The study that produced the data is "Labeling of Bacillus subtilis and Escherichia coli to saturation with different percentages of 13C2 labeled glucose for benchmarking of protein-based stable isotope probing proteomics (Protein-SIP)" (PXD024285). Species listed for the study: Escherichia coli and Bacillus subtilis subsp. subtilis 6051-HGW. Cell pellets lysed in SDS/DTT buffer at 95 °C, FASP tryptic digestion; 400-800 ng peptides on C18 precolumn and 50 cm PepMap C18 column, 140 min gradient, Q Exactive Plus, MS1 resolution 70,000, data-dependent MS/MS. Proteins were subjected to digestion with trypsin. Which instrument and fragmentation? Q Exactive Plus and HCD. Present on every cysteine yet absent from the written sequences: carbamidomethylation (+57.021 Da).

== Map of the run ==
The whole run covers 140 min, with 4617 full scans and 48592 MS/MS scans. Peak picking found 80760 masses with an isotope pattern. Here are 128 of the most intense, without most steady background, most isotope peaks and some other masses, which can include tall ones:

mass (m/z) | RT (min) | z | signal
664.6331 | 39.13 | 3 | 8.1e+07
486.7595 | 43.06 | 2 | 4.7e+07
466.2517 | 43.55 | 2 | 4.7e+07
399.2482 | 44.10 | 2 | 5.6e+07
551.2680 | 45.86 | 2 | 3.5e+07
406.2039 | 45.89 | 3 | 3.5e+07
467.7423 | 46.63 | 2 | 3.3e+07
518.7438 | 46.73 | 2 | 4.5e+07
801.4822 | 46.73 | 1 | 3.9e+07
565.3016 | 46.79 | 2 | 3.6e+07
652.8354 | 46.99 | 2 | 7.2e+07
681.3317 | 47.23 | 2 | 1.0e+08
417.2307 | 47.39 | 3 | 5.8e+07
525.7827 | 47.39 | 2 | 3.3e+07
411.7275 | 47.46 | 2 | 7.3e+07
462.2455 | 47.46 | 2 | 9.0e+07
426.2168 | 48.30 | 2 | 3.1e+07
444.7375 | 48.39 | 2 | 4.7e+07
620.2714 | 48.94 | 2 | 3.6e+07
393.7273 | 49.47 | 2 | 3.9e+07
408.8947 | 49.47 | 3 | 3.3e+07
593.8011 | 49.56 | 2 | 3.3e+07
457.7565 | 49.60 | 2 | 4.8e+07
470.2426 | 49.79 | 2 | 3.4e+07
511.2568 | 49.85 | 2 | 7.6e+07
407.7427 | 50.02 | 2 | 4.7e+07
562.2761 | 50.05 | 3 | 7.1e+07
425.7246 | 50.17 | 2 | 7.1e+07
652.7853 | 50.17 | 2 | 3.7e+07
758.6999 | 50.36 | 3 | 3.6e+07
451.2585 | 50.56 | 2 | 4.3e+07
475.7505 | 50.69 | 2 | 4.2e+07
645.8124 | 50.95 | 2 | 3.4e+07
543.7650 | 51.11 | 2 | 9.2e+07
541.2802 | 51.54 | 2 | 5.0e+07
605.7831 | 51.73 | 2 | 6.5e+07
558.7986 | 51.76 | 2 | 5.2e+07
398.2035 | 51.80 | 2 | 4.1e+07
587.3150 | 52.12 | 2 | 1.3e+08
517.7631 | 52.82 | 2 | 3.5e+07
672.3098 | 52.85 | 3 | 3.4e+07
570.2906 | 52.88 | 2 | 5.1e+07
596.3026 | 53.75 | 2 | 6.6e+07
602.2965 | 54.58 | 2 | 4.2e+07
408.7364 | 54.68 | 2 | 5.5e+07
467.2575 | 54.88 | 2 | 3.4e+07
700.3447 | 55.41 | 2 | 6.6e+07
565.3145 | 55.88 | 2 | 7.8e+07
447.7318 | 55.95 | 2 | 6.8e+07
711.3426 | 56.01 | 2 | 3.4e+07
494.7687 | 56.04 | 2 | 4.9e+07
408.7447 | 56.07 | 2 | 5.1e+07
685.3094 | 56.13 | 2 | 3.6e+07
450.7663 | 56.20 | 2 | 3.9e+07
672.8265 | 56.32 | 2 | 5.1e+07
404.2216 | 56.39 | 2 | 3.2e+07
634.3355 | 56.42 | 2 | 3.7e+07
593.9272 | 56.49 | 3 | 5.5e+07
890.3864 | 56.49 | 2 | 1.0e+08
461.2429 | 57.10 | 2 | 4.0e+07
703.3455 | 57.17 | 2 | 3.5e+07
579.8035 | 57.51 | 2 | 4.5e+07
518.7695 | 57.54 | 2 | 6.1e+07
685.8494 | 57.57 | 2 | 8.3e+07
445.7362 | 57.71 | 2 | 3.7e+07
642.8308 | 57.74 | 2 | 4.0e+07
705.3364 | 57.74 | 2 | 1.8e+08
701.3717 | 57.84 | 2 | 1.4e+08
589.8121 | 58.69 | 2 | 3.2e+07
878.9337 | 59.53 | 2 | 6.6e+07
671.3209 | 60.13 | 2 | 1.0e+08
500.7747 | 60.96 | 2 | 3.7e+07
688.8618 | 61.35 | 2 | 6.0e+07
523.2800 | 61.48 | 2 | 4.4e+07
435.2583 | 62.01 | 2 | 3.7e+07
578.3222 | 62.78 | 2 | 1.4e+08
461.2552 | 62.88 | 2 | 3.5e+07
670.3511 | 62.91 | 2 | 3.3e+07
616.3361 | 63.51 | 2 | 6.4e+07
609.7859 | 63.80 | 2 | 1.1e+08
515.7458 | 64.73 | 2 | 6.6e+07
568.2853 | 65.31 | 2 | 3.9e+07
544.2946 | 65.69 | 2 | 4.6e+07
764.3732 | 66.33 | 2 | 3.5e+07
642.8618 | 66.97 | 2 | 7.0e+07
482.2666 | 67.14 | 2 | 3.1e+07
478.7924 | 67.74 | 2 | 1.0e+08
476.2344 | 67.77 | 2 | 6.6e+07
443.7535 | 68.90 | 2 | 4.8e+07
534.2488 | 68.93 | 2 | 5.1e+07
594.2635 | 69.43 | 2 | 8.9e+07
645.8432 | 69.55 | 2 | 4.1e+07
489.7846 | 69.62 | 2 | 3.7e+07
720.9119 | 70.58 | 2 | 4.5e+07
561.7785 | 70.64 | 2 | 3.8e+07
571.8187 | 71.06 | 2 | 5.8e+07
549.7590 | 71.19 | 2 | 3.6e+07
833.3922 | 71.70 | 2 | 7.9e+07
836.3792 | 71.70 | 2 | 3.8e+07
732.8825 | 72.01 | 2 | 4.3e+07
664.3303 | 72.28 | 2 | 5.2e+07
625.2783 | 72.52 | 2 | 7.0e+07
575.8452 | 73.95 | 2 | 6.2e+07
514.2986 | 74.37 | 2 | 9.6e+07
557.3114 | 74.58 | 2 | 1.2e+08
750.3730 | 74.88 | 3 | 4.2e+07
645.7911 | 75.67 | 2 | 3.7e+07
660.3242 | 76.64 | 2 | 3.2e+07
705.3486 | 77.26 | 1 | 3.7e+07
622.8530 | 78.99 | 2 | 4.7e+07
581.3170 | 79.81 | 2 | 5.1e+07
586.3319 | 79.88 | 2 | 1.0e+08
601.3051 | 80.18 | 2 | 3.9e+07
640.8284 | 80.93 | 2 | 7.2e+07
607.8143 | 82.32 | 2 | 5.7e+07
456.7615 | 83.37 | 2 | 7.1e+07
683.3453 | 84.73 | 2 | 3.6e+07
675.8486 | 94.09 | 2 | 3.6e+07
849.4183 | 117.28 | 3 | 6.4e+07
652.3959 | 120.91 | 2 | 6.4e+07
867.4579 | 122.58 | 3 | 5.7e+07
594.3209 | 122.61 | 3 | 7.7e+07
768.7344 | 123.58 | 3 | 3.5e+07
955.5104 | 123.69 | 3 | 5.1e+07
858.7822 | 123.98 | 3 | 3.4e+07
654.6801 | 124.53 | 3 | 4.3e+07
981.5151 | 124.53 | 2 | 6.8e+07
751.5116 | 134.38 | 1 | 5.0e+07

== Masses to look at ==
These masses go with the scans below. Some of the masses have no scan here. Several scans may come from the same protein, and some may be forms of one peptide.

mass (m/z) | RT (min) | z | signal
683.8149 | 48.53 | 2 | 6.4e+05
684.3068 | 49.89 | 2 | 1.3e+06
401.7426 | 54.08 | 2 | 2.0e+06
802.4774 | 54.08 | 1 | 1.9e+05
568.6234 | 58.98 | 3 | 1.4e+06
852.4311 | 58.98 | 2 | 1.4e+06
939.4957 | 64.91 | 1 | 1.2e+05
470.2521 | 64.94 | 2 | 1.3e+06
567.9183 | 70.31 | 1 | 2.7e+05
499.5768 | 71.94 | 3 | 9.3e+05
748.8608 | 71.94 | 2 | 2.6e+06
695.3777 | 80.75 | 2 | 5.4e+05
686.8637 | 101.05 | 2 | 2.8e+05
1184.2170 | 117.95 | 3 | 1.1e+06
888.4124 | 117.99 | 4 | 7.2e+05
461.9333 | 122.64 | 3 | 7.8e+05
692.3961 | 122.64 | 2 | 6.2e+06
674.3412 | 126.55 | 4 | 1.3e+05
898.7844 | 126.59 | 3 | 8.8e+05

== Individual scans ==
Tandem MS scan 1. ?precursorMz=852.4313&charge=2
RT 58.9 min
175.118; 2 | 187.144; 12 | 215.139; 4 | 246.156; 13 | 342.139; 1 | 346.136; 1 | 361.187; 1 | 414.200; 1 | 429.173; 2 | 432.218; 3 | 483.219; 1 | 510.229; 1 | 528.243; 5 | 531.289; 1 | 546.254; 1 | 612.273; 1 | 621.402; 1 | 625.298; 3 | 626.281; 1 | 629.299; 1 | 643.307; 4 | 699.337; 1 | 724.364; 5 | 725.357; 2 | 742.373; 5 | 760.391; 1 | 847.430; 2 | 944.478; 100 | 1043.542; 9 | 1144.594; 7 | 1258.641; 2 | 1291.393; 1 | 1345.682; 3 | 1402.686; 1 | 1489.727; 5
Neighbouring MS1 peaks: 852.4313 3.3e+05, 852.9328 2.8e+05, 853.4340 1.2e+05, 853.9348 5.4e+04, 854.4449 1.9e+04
Peptide: TISGSNTVPSTQVADAR, 0.99
Peaks accounted for:
175.118 y1
187.144 a2
215.139 b2
246.156 y2
346.136 internal-SGSN
361.187 y3
414.200 internal-PSTQ
432.218 y4
531.289 y5
643.307 b7-18
742.373 b8-18
760.391 b8
847.430 y8
944.478 b10
1043.542 y10
1144.594 y11
1258.641 y12
1345.682 y13
1402.686 y14
1489.727 y15

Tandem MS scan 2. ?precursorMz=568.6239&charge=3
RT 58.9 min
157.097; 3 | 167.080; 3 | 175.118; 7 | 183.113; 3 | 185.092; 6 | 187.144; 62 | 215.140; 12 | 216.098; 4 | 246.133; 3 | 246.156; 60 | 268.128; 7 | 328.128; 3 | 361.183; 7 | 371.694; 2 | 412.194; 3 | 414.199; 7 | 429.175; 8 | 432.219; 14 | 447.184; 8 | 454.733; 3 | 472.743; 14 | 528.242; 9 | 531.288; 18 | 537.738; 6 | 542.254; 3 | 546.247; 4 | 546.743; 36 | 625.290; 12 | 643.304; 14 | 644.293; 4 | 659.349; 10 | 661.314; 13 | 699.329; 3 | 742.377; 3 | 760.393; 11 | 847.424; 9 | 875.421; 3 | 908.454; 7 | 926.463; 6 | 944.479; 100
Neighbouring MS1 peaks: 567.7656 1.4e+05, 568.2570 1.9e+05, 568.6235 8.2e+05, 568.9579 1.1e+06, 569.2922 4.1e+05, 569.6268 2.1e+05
The same neutral mass as scan 1, in a different charge state and at about the same time. Shared peaks include that scan's b2, y1, y2, y3, y4, y5 and y8.
Peptide: TISGSNTVPSTQVADAR, 0.99
Peaks accounted for:
157.097 internal-PS-28
167.080 internal-PS-18
175.118 y1
185.092 internal-PS
187.144 a2
215.140 b2
216.098 internal-NT
246.156 y2
361.183 y3
371.694 y7-18^2+
414.199 internal-PSTQ
432.219 y4
472.743 y9^2+
531.288 y5
542.254 b6-18
643.304 b7-18
644.293 b7-17
659.349 y6
661.314 b7
742.377 b8-18
847.424 y8
926.463 b10-18

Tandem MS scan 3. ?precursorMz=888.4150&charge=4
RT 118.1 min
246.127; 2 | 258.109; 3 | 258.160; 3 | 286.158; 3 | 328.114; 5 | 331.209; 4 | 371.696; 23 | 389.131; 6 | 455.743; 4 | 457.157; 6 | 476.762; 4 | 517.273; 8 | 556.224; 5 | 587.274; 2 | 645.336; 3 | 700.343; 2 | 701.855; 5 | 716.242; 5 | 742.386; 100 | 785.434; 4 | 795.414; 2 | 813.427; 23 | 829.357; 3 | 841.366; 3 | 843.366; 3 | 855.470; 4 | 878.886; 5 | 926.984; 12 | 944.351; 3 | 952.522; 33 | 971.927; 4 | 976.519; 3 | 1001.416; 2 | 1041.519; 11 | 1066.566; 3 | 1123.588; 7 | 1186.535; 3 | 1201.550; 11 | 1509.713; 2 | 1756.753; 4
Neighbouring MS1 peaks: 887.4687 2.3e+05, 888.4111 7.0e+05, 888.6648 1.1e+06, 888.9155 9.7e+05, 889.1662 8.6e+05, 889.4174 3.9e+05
Peptide: IIHTQGYPMCPDDEVWVADAEGNPLPQGEVGR, 0.99
Peaks accounted for:
258.109 internal-ADA
328.114 internal-PDD
331.209 y3
371.696 y7^2+
389.131 internal-PMC
455.743 b8^2+
457.157 internal-PDDE
476.762 y9^2+
517.273 y5
556.224 internal-PDDEV
645.336 y6
716.242 internal-PMCPDD
742.386 y7
785.434 a7
795.414 b7-18
813.427 b7
829.357 b14^2+
855.470 y8
878.886 b15^2+
952.522 y9
971.927 b16^2+
1041.519 b9
1066.566 y10
1123.588 y11
1201.550 b10
1756.753 b15

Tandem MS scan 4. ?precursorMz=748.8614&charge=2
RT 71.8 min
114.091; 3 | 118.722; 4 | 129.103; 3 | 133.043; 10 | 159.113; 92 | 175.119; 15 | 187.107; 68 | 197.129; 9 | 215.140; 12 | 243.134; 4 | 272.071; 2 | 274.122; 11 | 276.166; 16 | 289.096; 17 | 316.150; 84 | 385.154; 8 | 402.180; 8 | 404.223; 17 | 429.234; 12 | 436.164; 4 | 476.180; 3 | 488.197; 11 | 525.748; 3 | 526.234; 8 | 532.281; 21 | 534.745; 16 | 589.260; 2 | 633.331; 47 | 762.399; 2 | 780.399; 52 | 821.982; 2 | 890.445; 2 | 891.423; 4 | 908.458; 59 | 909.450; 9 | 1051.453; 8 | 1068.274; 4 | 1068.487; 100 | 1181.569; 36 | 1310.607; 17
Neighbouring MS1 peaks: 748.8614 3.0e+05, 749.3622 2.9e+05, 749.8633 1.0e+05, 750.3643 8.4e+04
Peptide: SVEICQFTQQTR, 0.99
Peaks accounted for:
133.043 imm C(cam)
159.113 a2
175.119 y1
187.107 b2
215.140 internal-EI-28
243.134 internal-EI
274.122 internal-IC
276.166 y2
289.096 internal-CQ
316.150 b3
402.180 internal-ICQ
404.223 y3
429.234 b4
436.164 internal-CQF
526.234 y8-17^2+
532.281 y4
534.745 y8^2+
589.260 b5
633.331 y5
780.399 y6
890.445 y7-18
891.423 y7-17
908.458 y7
1051.453 y8-17
1068.487 y8
1181.569 y9
1310.607 y10

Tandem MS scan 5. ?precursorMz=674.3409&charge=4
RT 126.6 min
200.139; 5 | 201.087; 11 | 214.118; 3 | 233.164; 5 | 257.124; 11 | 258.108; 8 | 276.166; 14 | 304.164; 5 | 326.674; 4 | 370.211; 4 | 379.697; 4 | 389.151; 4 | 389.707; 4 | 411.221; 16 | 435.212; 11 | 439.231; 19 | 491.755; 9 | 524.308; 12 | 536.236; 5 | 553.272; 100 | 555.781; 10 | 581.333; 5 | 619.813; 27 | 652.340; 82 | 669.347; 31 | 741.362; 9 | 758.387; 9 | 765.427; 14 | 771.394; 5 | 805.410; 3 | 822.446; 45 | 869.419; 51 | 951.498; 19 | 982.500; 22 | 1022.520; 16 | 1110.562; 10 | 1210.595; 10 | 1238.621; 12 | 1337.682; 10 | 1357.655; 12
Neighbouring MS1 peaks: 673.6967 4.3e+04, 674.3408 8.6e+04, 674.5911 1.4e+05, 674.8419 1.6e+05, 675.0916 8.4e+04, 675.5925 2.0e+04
Peptide: IPAEIGCQLQQVFGMAEGLVNYTR, 0.98
Peaks accounted for:
201.087 internal-AE
214.118 internal-VN
257.124 internal-QQ
258.108 internal-AEG
276.166 y2
304.164 internal-VFG
326.674 y5^2+
370.211 internal-QLQ
389.151 internal-GMAE
411.221 b4
439.231 y3
524.308 b5
553.272 y4
581.333 b6
652.340 y5
741.362 b7
765.427 y6
805.410 y7-17
822.446 y7
869.419 b8
951.498 y8
982.500 b9
1022.520 y9
1110.562 b10
1210.595 y11
1238.621 b11
1337.682 b12
1357.655 y12

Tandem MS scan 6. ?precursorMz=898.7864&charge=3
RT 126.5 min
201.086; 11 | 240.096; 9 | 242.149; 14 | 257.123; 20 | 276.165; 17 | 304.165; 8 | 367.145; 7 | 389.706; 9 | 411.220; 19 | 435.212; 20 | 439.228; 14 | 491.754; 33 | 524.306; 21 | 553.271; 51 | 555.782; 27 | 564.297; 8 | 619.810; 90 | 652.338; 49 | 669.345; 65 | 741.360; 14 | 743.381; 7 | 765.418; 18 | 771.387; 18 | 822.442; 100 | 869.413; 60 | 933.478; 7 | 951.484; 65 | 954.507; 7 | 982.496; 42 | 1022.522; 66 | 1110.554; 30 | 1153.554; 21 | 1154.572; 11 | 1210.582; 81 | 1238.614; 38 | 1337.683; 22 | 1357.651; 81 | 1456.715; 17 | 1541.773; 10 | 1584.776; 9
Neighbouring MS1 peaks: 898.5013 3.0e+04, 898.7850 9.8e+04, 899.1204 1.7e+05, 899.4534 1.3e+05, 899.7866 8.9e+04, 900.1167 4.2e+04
The same neutral mass as scan 5, in a different charge state and at about the same time. Shared peaks include that scan's y4, y5, y6, y7, y8, y9, y11 and y12.
Peptide: IPAEIGCQLQQVFGMAEGLVNYTR, 0.85 / PIAEIGCQLQQVFGMAEGLVNYTR, 0.10
Two adjacent residues could be the other way round.
Peaks accounted for under the best match:
201.086 internal-AE
242.149 internal-QL
257.123 internal-QQ
276.165 y2
304.165 internal-VFG
411.220 b4
439.228 y3
524.306 b5
553.271 y4
652.338 y5
741.360 b7
765.418 y6
822.442 y7
869.413 b8
933.478 y8-18
951.484 y8
954.507 a9
982.496 b9
1022.522 y9
1110.554 b10
1153.554 y10
1210.582 y11
1238.614 b11
1337.683 b12
1357.651 y12
1456.715 y13
1541.773 b14
1584.776 y14

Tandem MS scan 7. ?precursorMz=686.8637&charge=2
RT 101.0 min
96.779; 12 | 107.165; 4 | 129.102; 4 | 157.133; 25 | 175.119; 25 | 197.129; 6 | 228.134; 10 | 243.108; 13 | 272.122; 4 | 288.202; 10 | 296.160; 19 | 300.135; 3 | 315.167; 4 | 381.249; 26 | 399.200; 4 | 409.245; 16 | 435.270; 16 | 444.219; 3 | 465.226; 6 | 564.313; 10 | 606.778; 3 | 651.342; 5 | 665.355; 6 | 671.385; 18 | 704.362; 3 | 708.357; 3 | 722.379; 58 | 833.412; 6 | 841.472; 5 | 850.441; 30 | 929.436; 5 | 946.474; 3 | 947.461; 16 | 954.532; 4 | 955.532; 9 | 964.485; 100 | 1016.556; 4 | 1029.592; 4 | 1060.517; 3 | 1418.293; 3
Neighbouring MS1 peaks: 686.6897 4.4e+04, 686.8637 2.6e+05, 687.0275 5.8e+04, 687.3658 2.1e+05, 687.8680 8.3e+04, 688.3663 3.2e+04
Peptide: (-17.03)-QIAINQGTEFIR, 0.99
Peaks accounted for:
175.119 y1
197.129 a2
228.134 internal-IN
243.108 internal-NQ
288.202 y2
296.160 b3
381.249 a4
409.245 b4
435.270 y3
564.313 y4
651.342 b6
665.355 y5
704.362 y6-18
708.357 b7
722.379 y6
833.412 y7-17
850.441 y7
946.474 y8-18
947.461 y8-17
964.485 y8

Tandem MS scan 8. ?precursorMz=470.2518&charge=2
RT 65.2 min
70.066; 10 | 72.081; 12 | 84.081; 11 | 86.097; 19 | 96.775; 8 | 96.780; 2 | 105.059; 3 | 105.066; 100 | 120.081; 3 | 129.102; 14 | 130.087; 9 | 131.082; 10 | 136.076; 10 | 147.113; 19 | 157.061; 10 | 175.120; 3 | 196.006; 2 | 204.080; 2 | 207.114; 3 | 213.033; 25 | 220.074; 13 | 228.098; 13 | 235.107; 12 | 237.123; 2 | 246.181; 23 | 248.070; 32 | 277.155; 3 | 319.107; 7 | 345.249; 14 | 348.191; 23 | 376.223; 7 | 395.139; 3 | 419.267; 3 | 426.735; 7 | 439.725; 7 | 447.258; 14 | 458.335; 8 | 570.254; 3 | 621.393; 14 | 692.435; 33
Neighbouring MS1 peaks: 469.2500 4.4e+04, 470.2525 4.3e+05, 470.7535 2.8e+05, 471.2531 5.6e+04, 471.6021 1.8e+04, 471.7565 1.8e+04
Peptide: SCAYLVVK, 0.99
Peaks accounted for:
72.081 imm V
84.081 imm K-17
86.097 imm L/I
129.102 y1-18
130.087 y1-17
136.076 imm Y
147.113 y1
207.114 internal-AY-28
220.074 a2
235.107 internal-AY
246.181 y2
248.070 b2
277.155 internal-YL
319.107 b3
345.249 y3
348.191 internal-AYL
376.223 internal-YLV
395.139 internal-CAY
426.735 y7^2+
447.258 internal-AYLV
458.335 y4
621.393 y5
692.435 y6

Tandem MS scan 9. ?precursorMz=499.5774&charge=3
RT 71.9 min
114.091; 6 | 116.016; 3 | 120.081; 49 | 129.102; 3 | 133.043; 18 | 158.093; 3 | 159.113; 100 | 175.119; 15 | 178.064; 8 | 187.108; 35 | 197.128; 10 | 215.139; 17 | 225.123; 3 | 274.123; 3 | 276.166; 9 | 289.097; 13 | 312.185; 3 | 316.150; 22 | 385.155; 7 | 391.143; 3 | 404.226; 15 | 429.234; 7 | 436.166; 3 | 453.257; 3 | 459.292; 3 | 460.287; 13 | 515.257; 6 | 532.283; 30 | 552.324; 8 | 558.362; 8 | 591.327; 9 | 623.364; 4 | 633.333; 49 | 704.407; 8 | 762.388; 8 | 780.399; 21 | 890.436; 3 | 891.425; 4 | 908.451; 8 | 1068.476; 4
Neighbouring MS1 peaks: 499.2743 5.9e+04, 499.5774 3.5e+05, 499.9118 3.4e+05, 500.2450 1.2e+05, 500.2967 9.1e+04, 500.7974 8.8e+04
Same neutral mass as scan 4, at another charge and at about the same time. Shared peaks include scan 4's b4, y1, y2, y3, y4, y5, y6 and y7.
Peptide: SVEICQFTQQTR, 0.99
Peaks accounted for:
120.081 imm F
133.043 imm C(cam)
158.093 y1-17
159.113 a2
175.119 y1
187.108 b2
274.123 internal-IC
276.166 y2
289.097 internal-CQ
316.150 b3
404.226 y3
429.234 b4
436.166 internal-CQF
515.257 y4-17
532.283 y4
633.333 y5
762.388 y6-18
780.399 y6
891.425 y7-17
908.451 y7

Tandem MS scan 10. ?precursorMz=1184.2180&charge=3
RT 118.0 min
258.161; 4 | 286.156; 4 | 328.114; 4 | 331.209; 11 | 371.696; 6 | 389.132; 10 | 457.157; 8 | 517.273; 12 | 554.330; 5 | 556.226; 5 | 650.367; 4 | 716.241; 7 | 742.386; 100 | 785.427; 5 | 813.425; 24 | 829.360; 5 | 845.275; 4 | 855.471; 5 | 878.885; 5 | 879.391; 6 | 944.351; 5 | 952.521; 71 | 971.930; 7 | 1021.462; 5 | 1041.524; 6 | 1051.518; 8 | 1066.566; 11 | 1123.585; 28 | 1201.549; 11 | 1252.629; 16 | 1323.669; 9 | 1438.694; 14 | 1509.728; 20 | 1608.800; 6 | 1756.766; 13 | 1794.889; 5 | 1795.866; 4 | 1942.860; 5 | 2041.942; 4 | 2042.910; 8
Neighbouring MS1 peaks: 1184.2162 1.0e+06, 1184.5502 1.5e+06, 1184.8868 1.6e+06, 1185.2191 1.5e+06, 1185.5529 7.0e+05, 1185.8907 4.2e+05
The same neutral mass as scan 3, in a different charge state and at about the same time. Recurring here: scan 3's y3, y5, y7, y7^2+, y8, y9, y10 and y11.
Peptide: IIHTQGYPMCPDDEVWVADAEGNPLPQGEVGR, 0.99
Peaks accounted for:
258.161 internal-VW-28
286.156 internal-VW
328.114 internal-PDD
331.209 y3
371.696 y7^2+
389.132 internal-PMC
457.157 internal-PDDE
517.273 y5
556.226 internal-PDDEV
650.367 b6
716.241 internal-PMCPDD
742.386 y7
785.427 a7
813.425 b7
829.360 b14^2+
855.471 y8
878.885 b15^2+
879.391 b15^2+ isotope
952.521 y9
971.930 b16^2+
1021.462 b17^2+
1041.524 b9
1066.566 y10
1123.585 y11
1201.549 b10
1252.629 y12
1323.669 y13
1438.694 y14
1509.728 y15
1608.800 y16
1756.766 b15
1794.889 y17
1942.860 b16

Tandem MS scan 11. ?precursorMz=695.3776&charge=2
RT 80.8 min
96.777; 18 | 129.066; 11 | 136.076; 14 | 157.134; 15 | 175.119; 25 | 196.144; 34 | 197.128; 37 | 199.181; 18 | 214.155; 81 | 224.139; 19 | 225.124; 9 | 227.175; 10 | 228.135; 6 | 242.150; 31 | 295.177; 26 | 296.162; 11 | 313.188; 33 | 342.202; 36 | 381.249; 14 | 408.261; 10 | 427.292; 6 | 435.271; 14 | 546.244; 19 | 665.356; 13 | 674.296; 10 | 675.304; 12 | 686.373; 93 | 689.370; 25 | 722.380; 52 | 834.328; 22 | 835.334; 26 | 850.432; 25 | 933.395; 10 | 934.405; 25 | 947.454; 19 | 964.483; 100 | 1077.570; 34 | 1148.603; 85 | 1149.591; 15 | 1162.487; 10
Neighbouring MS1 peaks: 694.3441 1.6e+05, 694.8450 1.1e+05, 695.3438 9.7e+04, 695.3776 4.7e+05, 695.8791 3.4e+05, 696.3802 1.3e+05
Against scan 7, this peptide measures about 17.03 Da heavier. Shared peaks include that scan's y1, y3, y5, y6, y7 and y8. Shifted by that mass: that scan's b3 to 313.188.
Peptide: QIAINQGTEFIR, 0.99
Peaks accounted for:
175.119 y1
214.155 a2
224.139 b2-18
225.124 b2-17
228.135 internal-IN
242.150 b2
295.177 b3-18
296.162 b3-17
313.188 b3
408.261 b4-18
435.271 y3
665.356 y5
686.373 parent-18^2+
722.380 y6
850.432 y7
947.454 y8-17
964.483 y8
1077.570 y9
1148.603 y10

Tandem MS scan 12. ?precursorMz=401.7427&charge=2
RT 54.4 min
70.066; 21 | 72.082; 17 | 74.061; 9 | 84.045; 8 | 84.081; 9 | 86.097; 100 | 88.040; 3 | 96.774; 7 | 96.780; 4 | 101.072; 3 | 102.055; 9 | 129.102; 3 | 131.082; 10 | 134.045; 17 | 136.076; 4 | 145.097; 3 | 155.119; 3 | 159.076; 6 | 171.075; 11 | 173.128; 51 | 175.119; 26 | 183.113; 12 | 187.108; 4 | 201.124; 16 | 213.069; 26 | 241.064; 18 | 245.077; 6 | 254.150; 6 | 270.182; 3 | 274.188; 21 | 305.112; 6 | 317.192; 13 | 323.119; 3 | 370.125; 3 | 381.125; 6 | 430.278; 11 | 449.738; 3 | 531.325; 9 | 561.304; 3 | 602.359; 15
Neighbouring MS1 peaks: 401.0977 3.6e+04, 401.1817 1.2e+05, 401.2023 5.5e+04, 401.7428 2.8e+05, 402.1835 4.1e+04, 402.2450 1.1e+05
Peptide: LSATLAAR, 0.99
Peaks accounted for:
74.061 imm T
86.097 imm L/I
131.082 internal-SA-28
159.076 internal-SA
173.128 a2
175.119 y1
183.113 b2-18
201.124 b2
254.150 b3-18
317.192 y3
430.278 y4
531.325 y5
602.359 y6

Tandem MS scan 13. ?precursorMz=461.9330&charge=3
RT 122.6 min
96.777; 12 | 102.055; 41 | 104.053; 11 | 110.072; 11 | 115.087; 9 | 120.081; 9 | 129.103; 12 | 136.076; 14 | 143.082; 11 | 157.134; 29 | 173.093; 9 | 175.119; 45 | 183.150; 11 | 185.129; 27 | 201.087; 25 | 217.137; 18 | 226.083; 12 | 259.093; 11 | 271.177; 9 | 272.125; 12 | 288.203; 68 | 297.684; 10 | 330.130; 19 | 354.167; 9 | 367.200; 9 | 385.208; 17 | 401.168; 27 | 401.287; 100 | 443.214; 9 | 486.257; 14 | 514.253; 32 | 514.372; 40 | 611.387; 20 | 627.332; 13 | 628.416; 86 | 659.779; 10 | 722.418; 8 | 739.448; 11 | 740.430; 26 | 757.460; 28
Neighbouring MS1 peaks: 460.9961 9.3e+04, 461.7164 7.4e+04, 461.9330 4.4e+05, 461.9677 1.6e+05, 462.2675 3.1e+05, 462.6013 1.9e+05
Peptide: IAAEEIENLLLR, 0.99
Peaks accounted for:
102.055 imm E
115.087 internal-AA-28
143.082 internal-AA
157.134 a2
173.093 internal-AE-28
175.119 y1
185.129 b2
201.087 internal-AE
259.093 internal-EE
271.177 y2-17
272.125 internal-AAE
288.203 y2
330.130 internal-AEE
367.200 b4-18
385.208 b4
401.168 internal-AAEE
401.287 y3
443.214 internal-AEEI
486.257 a5
514.253 b5
514.372 y4
611.387 y5-17
627.332 b6
628.416 y5
739.448 y6-18
740.430 y6-17
757.460 y6

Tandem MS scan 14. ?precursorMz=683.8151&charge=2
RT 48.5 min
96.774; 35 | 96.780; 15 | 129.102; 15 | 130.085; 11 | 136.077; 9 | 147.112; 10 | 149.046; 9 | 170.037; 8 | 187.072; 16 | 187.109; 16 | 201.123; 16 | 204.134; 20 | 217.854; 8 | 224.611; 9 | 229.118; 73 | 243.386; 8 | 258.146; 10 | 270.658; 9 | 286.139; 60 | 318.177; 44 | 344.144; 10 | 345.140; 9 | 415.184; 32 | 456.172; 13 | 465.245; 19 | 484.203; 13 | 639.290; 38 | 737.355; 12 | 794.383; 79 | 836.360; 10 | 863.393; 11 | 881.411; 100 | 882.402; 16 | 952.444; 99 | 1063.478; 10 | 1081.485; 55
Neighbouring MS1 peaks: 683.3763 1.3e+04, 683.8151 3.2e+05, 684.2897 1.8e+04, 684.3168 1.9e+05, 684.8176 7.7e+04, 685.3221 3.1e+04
Peptide: ADVEASGGNTFNGK, 0.99
Peaks accounted for:
129.102 y1-18
130.085 y1-17
147.112 y1
187.072 b2
187.109 y2-17
201.123 internal-VE-28
204.134 y2
229.118 internal-VE
258.146 a3
286.139 b3
318.177 y3
344.144 internal-DVE
345.140 internal-EASG
415.184 b4
465.245 y4
639.290 y13-18^2+
737.355 y7
794.383 y8
863.393 y9-18
881.411 y9
952.444 y10
1063.478 y11-18
1081.485 y11

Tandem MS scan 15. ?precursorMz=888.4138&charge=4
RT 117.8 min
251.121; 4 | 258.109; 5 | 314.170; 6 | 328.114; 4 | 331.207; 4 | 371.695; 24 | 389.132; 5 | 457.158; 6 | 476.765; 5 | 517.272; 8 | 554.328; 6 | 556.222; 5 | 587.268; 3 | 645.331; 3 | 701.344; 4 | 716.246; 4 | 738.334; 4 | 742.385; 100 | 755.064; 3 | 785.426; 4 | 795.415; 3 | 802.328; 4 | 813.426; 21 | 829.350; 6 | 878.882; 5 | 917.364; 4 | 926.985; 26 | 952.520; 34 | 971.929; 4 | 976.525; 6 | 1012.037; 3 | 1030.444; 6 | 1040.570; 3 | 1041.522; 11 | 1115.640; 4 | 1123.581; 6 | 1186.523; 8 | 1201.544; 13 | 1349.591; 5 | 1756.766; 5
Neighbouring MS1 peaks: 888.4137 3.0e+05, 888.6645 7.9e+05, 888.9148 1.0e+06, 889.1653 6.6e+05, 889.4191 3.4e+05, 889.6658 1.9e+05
Same precursor as scan 3 and at about the same time. Shared peaks include that scan's y3, y5, y6, y7, y7^2+, y9, y9^2+ and y11.
Peptide: IIHTQGYPMCPDDEVWVADAEGNPLPQGEVGR, 0.90
Peaks accounted for:
258.109 internal-ADA
328.114 internal-PDD
331.207 y3
371.695 y7^2+
389.132 internal-PMC
457.158 internal-PDDE
476.765 y9^2+
517.272 y5
556.222 internal-PDDEV
645.331 y6
742.385 y7
785.426 a7
795.415 b7-18
813.426 b7
829.350 b14^2+
878.882 b15^2+
952.520 y9
971.929 b16^2+
1041.522 b9
1123.581 y11
1201.544 b10
1756.766 b15

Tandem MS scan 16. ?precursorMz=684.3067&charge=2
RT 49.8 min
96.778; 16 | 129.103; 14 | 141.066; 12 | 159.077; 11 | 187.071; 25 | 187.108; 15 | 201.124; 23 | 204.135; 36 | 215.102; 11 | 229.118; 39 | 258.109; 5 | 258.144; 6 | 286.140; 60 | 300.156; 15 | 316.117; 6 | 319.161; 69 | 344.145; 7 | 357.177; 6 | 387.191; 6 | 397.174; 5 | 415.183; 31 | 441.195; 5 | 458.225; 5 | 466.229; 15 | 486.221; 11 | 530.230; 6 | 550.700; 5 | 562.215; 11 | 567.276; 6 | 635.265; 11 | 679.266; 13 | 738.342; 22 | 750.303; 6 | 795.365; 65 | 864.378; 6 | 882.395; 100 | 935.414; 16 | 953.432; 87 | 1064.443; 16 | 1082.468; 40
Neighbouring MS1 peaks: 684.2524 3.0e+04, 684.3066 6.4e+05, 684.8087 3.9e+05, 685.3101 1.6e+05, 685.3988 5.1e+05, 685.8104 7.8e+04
Relative to scan 14, this peptide measures about 0.98 Da heavier. The peaks in common include that scan's b2, b3, b4 and y2. Moved by the same mass: that scan's y3 to 319.161, y4 to 466.229, y7 to 738.342, y8 to 795.365, y9 to 882.395.
Peptide: ADVEASGGNTFN(+0.98)GK, 0.99
Peaks accounted for:
129.103 y1-18
159.077 a2
187.071 b2
187.108 y2-17
201.124 internal-VE-28
204.135 y2
215.102 internal-DV
229.118 internal-VE
258.144 a3
286.140 b3
300.156 internal-VEA
319.161 y3
344.145 internal-DVE
397.174 b4-18
415.183 b4
458.225 a5
466.229 y4
486.221 b5
567.276 y5
738.342 y7
795.365 y8
864.378 y9-18
882.395 y9
935.414 y10-18
953.432 y10
1082.468 y11

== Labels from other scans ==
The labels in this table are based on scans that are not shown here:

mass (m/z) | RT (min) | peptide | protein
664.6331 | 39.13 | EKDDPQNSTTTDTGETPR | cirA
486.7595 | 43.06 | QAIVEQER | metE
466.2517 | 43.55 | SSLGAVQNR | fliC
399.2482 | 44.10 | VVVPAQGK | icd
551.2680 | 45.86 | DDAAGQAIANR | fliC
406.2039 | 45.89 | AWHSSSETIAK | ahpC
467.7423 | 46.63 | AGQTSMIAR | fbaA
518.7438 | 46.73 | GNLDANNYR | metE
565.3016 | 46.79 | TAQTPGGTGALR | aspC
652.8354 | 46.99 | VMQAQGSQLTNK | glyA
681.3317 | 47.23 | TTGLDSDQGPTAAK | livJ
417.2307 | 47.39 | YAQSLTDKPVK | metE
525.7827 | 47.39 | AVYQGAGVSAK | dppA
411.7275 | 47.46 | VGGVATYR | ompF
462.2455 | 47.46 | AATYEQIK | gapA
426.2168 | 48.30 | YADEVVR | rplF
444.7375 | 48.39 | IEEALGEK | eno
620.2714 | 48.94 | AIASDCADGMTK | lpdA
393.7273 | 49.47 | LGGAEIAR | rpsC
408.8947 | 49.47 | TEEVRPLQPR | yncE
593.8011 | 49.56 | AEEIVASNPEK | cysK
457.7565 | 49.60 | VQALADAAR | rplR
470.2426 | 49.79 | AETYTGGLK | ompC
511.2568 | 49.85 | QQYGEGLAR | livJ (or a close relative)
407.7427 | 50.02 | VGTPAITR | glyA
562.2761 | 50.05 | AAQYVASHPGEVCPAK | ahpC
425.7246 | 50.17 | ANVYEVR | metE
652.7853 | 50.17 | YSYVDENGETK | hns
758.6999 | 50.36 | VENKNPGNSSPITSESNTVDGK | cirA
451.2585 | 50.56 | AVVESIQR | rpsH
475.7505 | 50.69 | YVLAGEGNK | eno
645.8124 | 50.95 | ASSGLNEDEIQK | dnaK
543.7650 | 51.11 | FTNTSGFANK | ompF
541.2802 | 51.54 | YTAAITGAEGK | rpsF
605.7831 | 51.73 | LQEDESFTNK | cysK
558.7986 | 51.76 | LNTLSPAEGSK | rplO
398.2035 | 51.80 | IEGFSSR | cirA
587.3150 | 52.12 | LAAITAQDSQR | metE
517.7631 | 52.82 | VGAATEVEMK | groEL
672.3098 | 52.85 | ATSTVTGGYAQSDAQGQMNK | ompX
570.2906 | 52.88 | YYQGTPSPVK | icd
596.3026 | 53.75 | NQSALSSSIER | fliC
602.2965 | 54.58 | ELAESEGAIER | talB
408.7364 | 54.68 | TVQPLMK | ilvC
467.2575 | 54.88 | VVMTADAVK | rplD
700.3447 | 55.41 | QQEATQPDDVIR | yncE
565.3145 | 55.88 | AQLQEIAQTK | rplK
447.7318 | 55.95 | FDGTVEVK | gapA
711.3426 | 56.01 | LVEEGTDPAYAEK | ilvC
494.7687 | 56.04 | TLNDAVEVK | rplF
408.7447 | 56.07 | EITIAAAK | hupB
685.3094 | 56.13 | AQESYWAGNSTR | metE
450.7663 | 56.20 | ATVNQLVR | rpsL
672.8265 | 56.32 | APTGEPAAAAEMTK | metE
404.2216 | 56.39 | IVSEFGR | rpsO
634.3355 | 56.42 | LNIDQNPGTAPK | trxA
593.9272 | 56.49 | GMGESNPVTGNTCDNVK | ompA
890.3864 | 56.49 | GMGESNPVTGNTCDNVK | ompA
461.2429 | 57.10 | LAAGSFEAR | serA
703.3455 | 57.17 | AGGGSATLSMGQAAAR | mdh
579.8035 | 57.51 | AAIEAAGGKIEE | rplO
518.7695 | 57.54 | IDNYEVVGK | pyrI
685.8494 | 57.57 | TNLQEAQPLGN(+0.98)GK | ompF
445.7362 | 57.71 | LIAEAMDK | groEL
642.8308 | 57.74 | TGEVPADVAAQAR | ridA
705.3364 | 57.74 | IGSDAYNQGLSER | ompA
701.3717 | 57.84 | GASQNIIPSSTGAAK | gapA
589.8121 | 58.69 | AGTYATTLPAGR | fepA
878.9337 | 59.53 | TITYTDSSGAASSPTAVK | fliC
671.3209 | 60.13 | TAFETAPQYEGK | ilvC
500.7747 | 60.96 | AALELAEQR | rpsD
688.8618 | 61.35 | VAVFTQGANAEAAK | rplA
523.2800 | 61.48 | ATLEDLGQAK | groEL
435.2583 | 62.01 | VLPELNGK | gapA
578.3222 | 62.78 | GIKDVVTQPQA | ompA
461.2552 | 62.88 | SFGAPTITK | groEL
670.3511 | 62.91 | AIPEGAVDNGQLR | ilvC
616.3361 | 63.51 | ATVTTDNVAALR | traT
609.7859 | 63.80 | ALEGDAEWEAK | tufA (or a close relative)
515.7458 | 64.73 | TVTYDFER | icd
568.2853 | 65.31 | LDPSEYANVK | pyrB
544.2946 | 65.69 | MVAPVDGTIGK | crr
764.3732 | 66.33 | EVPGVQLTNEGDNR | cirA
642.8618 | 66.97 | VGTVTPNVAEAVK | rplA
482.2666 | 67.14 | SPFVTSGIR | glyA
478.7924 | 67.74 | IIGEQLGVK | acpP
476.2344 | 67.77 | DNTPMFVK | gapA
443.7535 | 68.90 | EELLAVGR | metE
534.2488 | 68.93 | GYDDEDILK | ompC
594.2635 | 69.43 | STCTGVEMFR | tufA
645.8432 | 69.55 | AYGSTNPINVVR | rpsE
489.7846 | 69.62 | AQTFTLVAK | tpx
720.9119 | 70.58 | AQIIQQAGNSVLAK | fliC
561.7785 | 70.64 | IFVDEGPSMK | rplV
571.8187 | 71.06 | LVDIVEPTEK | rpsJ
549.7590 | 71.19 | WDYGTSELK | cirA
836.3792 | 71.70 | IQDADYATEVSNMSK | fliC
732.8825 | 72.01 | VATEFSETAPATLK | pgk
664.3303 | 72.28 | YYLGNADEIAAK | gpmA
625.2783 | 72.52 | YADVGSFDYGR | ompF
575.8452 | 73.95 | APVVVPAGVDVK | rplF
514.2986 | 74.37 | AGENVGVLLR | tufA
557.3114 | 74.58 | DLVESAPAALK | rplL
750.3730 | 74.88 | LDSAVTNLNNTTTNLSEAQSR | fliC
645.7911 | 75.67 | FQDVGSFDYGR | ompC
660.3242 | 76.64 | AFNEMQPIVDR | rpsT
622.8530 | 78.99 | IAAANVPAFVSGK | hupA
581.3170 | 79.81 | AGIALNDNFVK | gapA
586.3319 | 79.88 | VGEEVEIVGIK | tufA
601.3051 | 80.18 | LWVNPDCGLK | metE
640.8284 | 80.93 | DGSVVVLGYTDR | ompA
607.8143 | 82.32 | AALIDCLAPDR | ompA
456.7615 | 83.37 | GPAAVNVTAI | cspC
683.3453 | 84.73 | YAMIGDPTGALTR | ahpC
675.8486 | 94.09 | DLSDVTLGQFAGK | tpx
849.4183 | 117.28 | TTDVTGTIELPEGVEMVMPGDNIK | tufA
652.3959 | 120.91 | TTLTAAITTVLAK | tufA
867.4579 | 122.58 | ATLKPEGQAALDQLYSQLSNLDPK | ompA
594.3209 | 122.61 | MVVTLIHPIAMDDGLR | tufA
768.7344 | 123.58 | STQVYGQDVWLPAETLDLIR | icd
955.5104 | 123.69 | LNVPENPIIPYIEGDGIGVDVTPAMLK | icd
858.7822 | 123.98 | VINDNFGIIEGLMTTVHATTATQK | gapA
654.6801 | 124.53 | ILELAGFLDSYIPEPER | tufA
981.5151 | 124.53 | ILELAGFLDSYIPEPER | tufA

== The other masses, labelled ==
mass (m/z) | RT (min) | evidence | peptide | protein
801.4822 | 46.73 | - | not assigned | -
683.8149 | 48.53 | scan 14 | ADVEASGGNTFNGK | flgH
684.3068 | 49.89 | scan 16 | ADVEASGGNTFN(+0.98)GK | flgH
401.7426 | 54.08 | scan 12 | LSATLAAR | entE
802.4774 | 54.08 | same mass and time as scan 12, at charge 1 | LSATLAAR | entE
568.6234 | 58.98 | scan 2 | TISGSNTVPSTQVADAR | flgH
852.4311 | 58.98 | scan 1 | TISGSNTVPSTQVADAR | flgH
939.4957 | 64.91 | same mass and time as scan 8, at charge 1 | SCAYLVVK | entE
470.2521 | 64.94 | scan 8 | SCAYLVVK | entE
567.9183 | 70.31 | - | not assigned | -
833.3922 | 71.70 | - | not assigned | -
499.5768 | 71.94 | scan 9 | SVEICQFTQQTR | entE
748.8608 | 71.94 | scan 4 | SVEICQFTQQTR | entE
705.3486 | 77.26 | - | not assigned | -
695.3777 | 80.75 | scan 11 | QIAINQGTEFIR | flgH
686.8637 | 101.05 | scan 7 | (-17.03)-QIAINQGTEFIR | flgH
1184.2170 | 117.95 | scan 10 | IIHTQGYPMCPDDEVWVADAEGNPLPQGEVGR | entE
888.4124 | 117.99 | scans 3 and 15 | IIHTQGYPMCPDDEVWVADAEGNPLPQGEVGR | entE
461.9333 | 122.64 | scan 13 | IAAEEIENLLLR | entE
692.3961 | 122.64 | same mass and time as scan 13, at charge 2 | IAAEEIENLLLR | entE
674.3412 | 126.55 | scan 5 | IPAEIGCQLQQVFGMAEGLVNYTR | entE
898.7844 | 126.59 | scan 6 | IPAEIGCQLQQVFGMAEGLVNYTR | entE
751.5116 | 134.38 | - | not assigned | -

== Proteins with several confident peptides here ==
- Scans 1, 2, 7, 11, 14 and 16: 3 peptides of Flagellar L-ring protein (flgH, P0A6S1). These scans cover residues 122-135, 168-179 and 188-204 of its 232 residues.
- Scans 3, 4, 5, 6, 8, 9, 10, 12, 13 and 15: 6 peptides of Enterobactin synthase component E (entE, P10378). These scans cover residues 214-225, 312-343, 351-382, 442-453 and 474-481 of its 536 residues.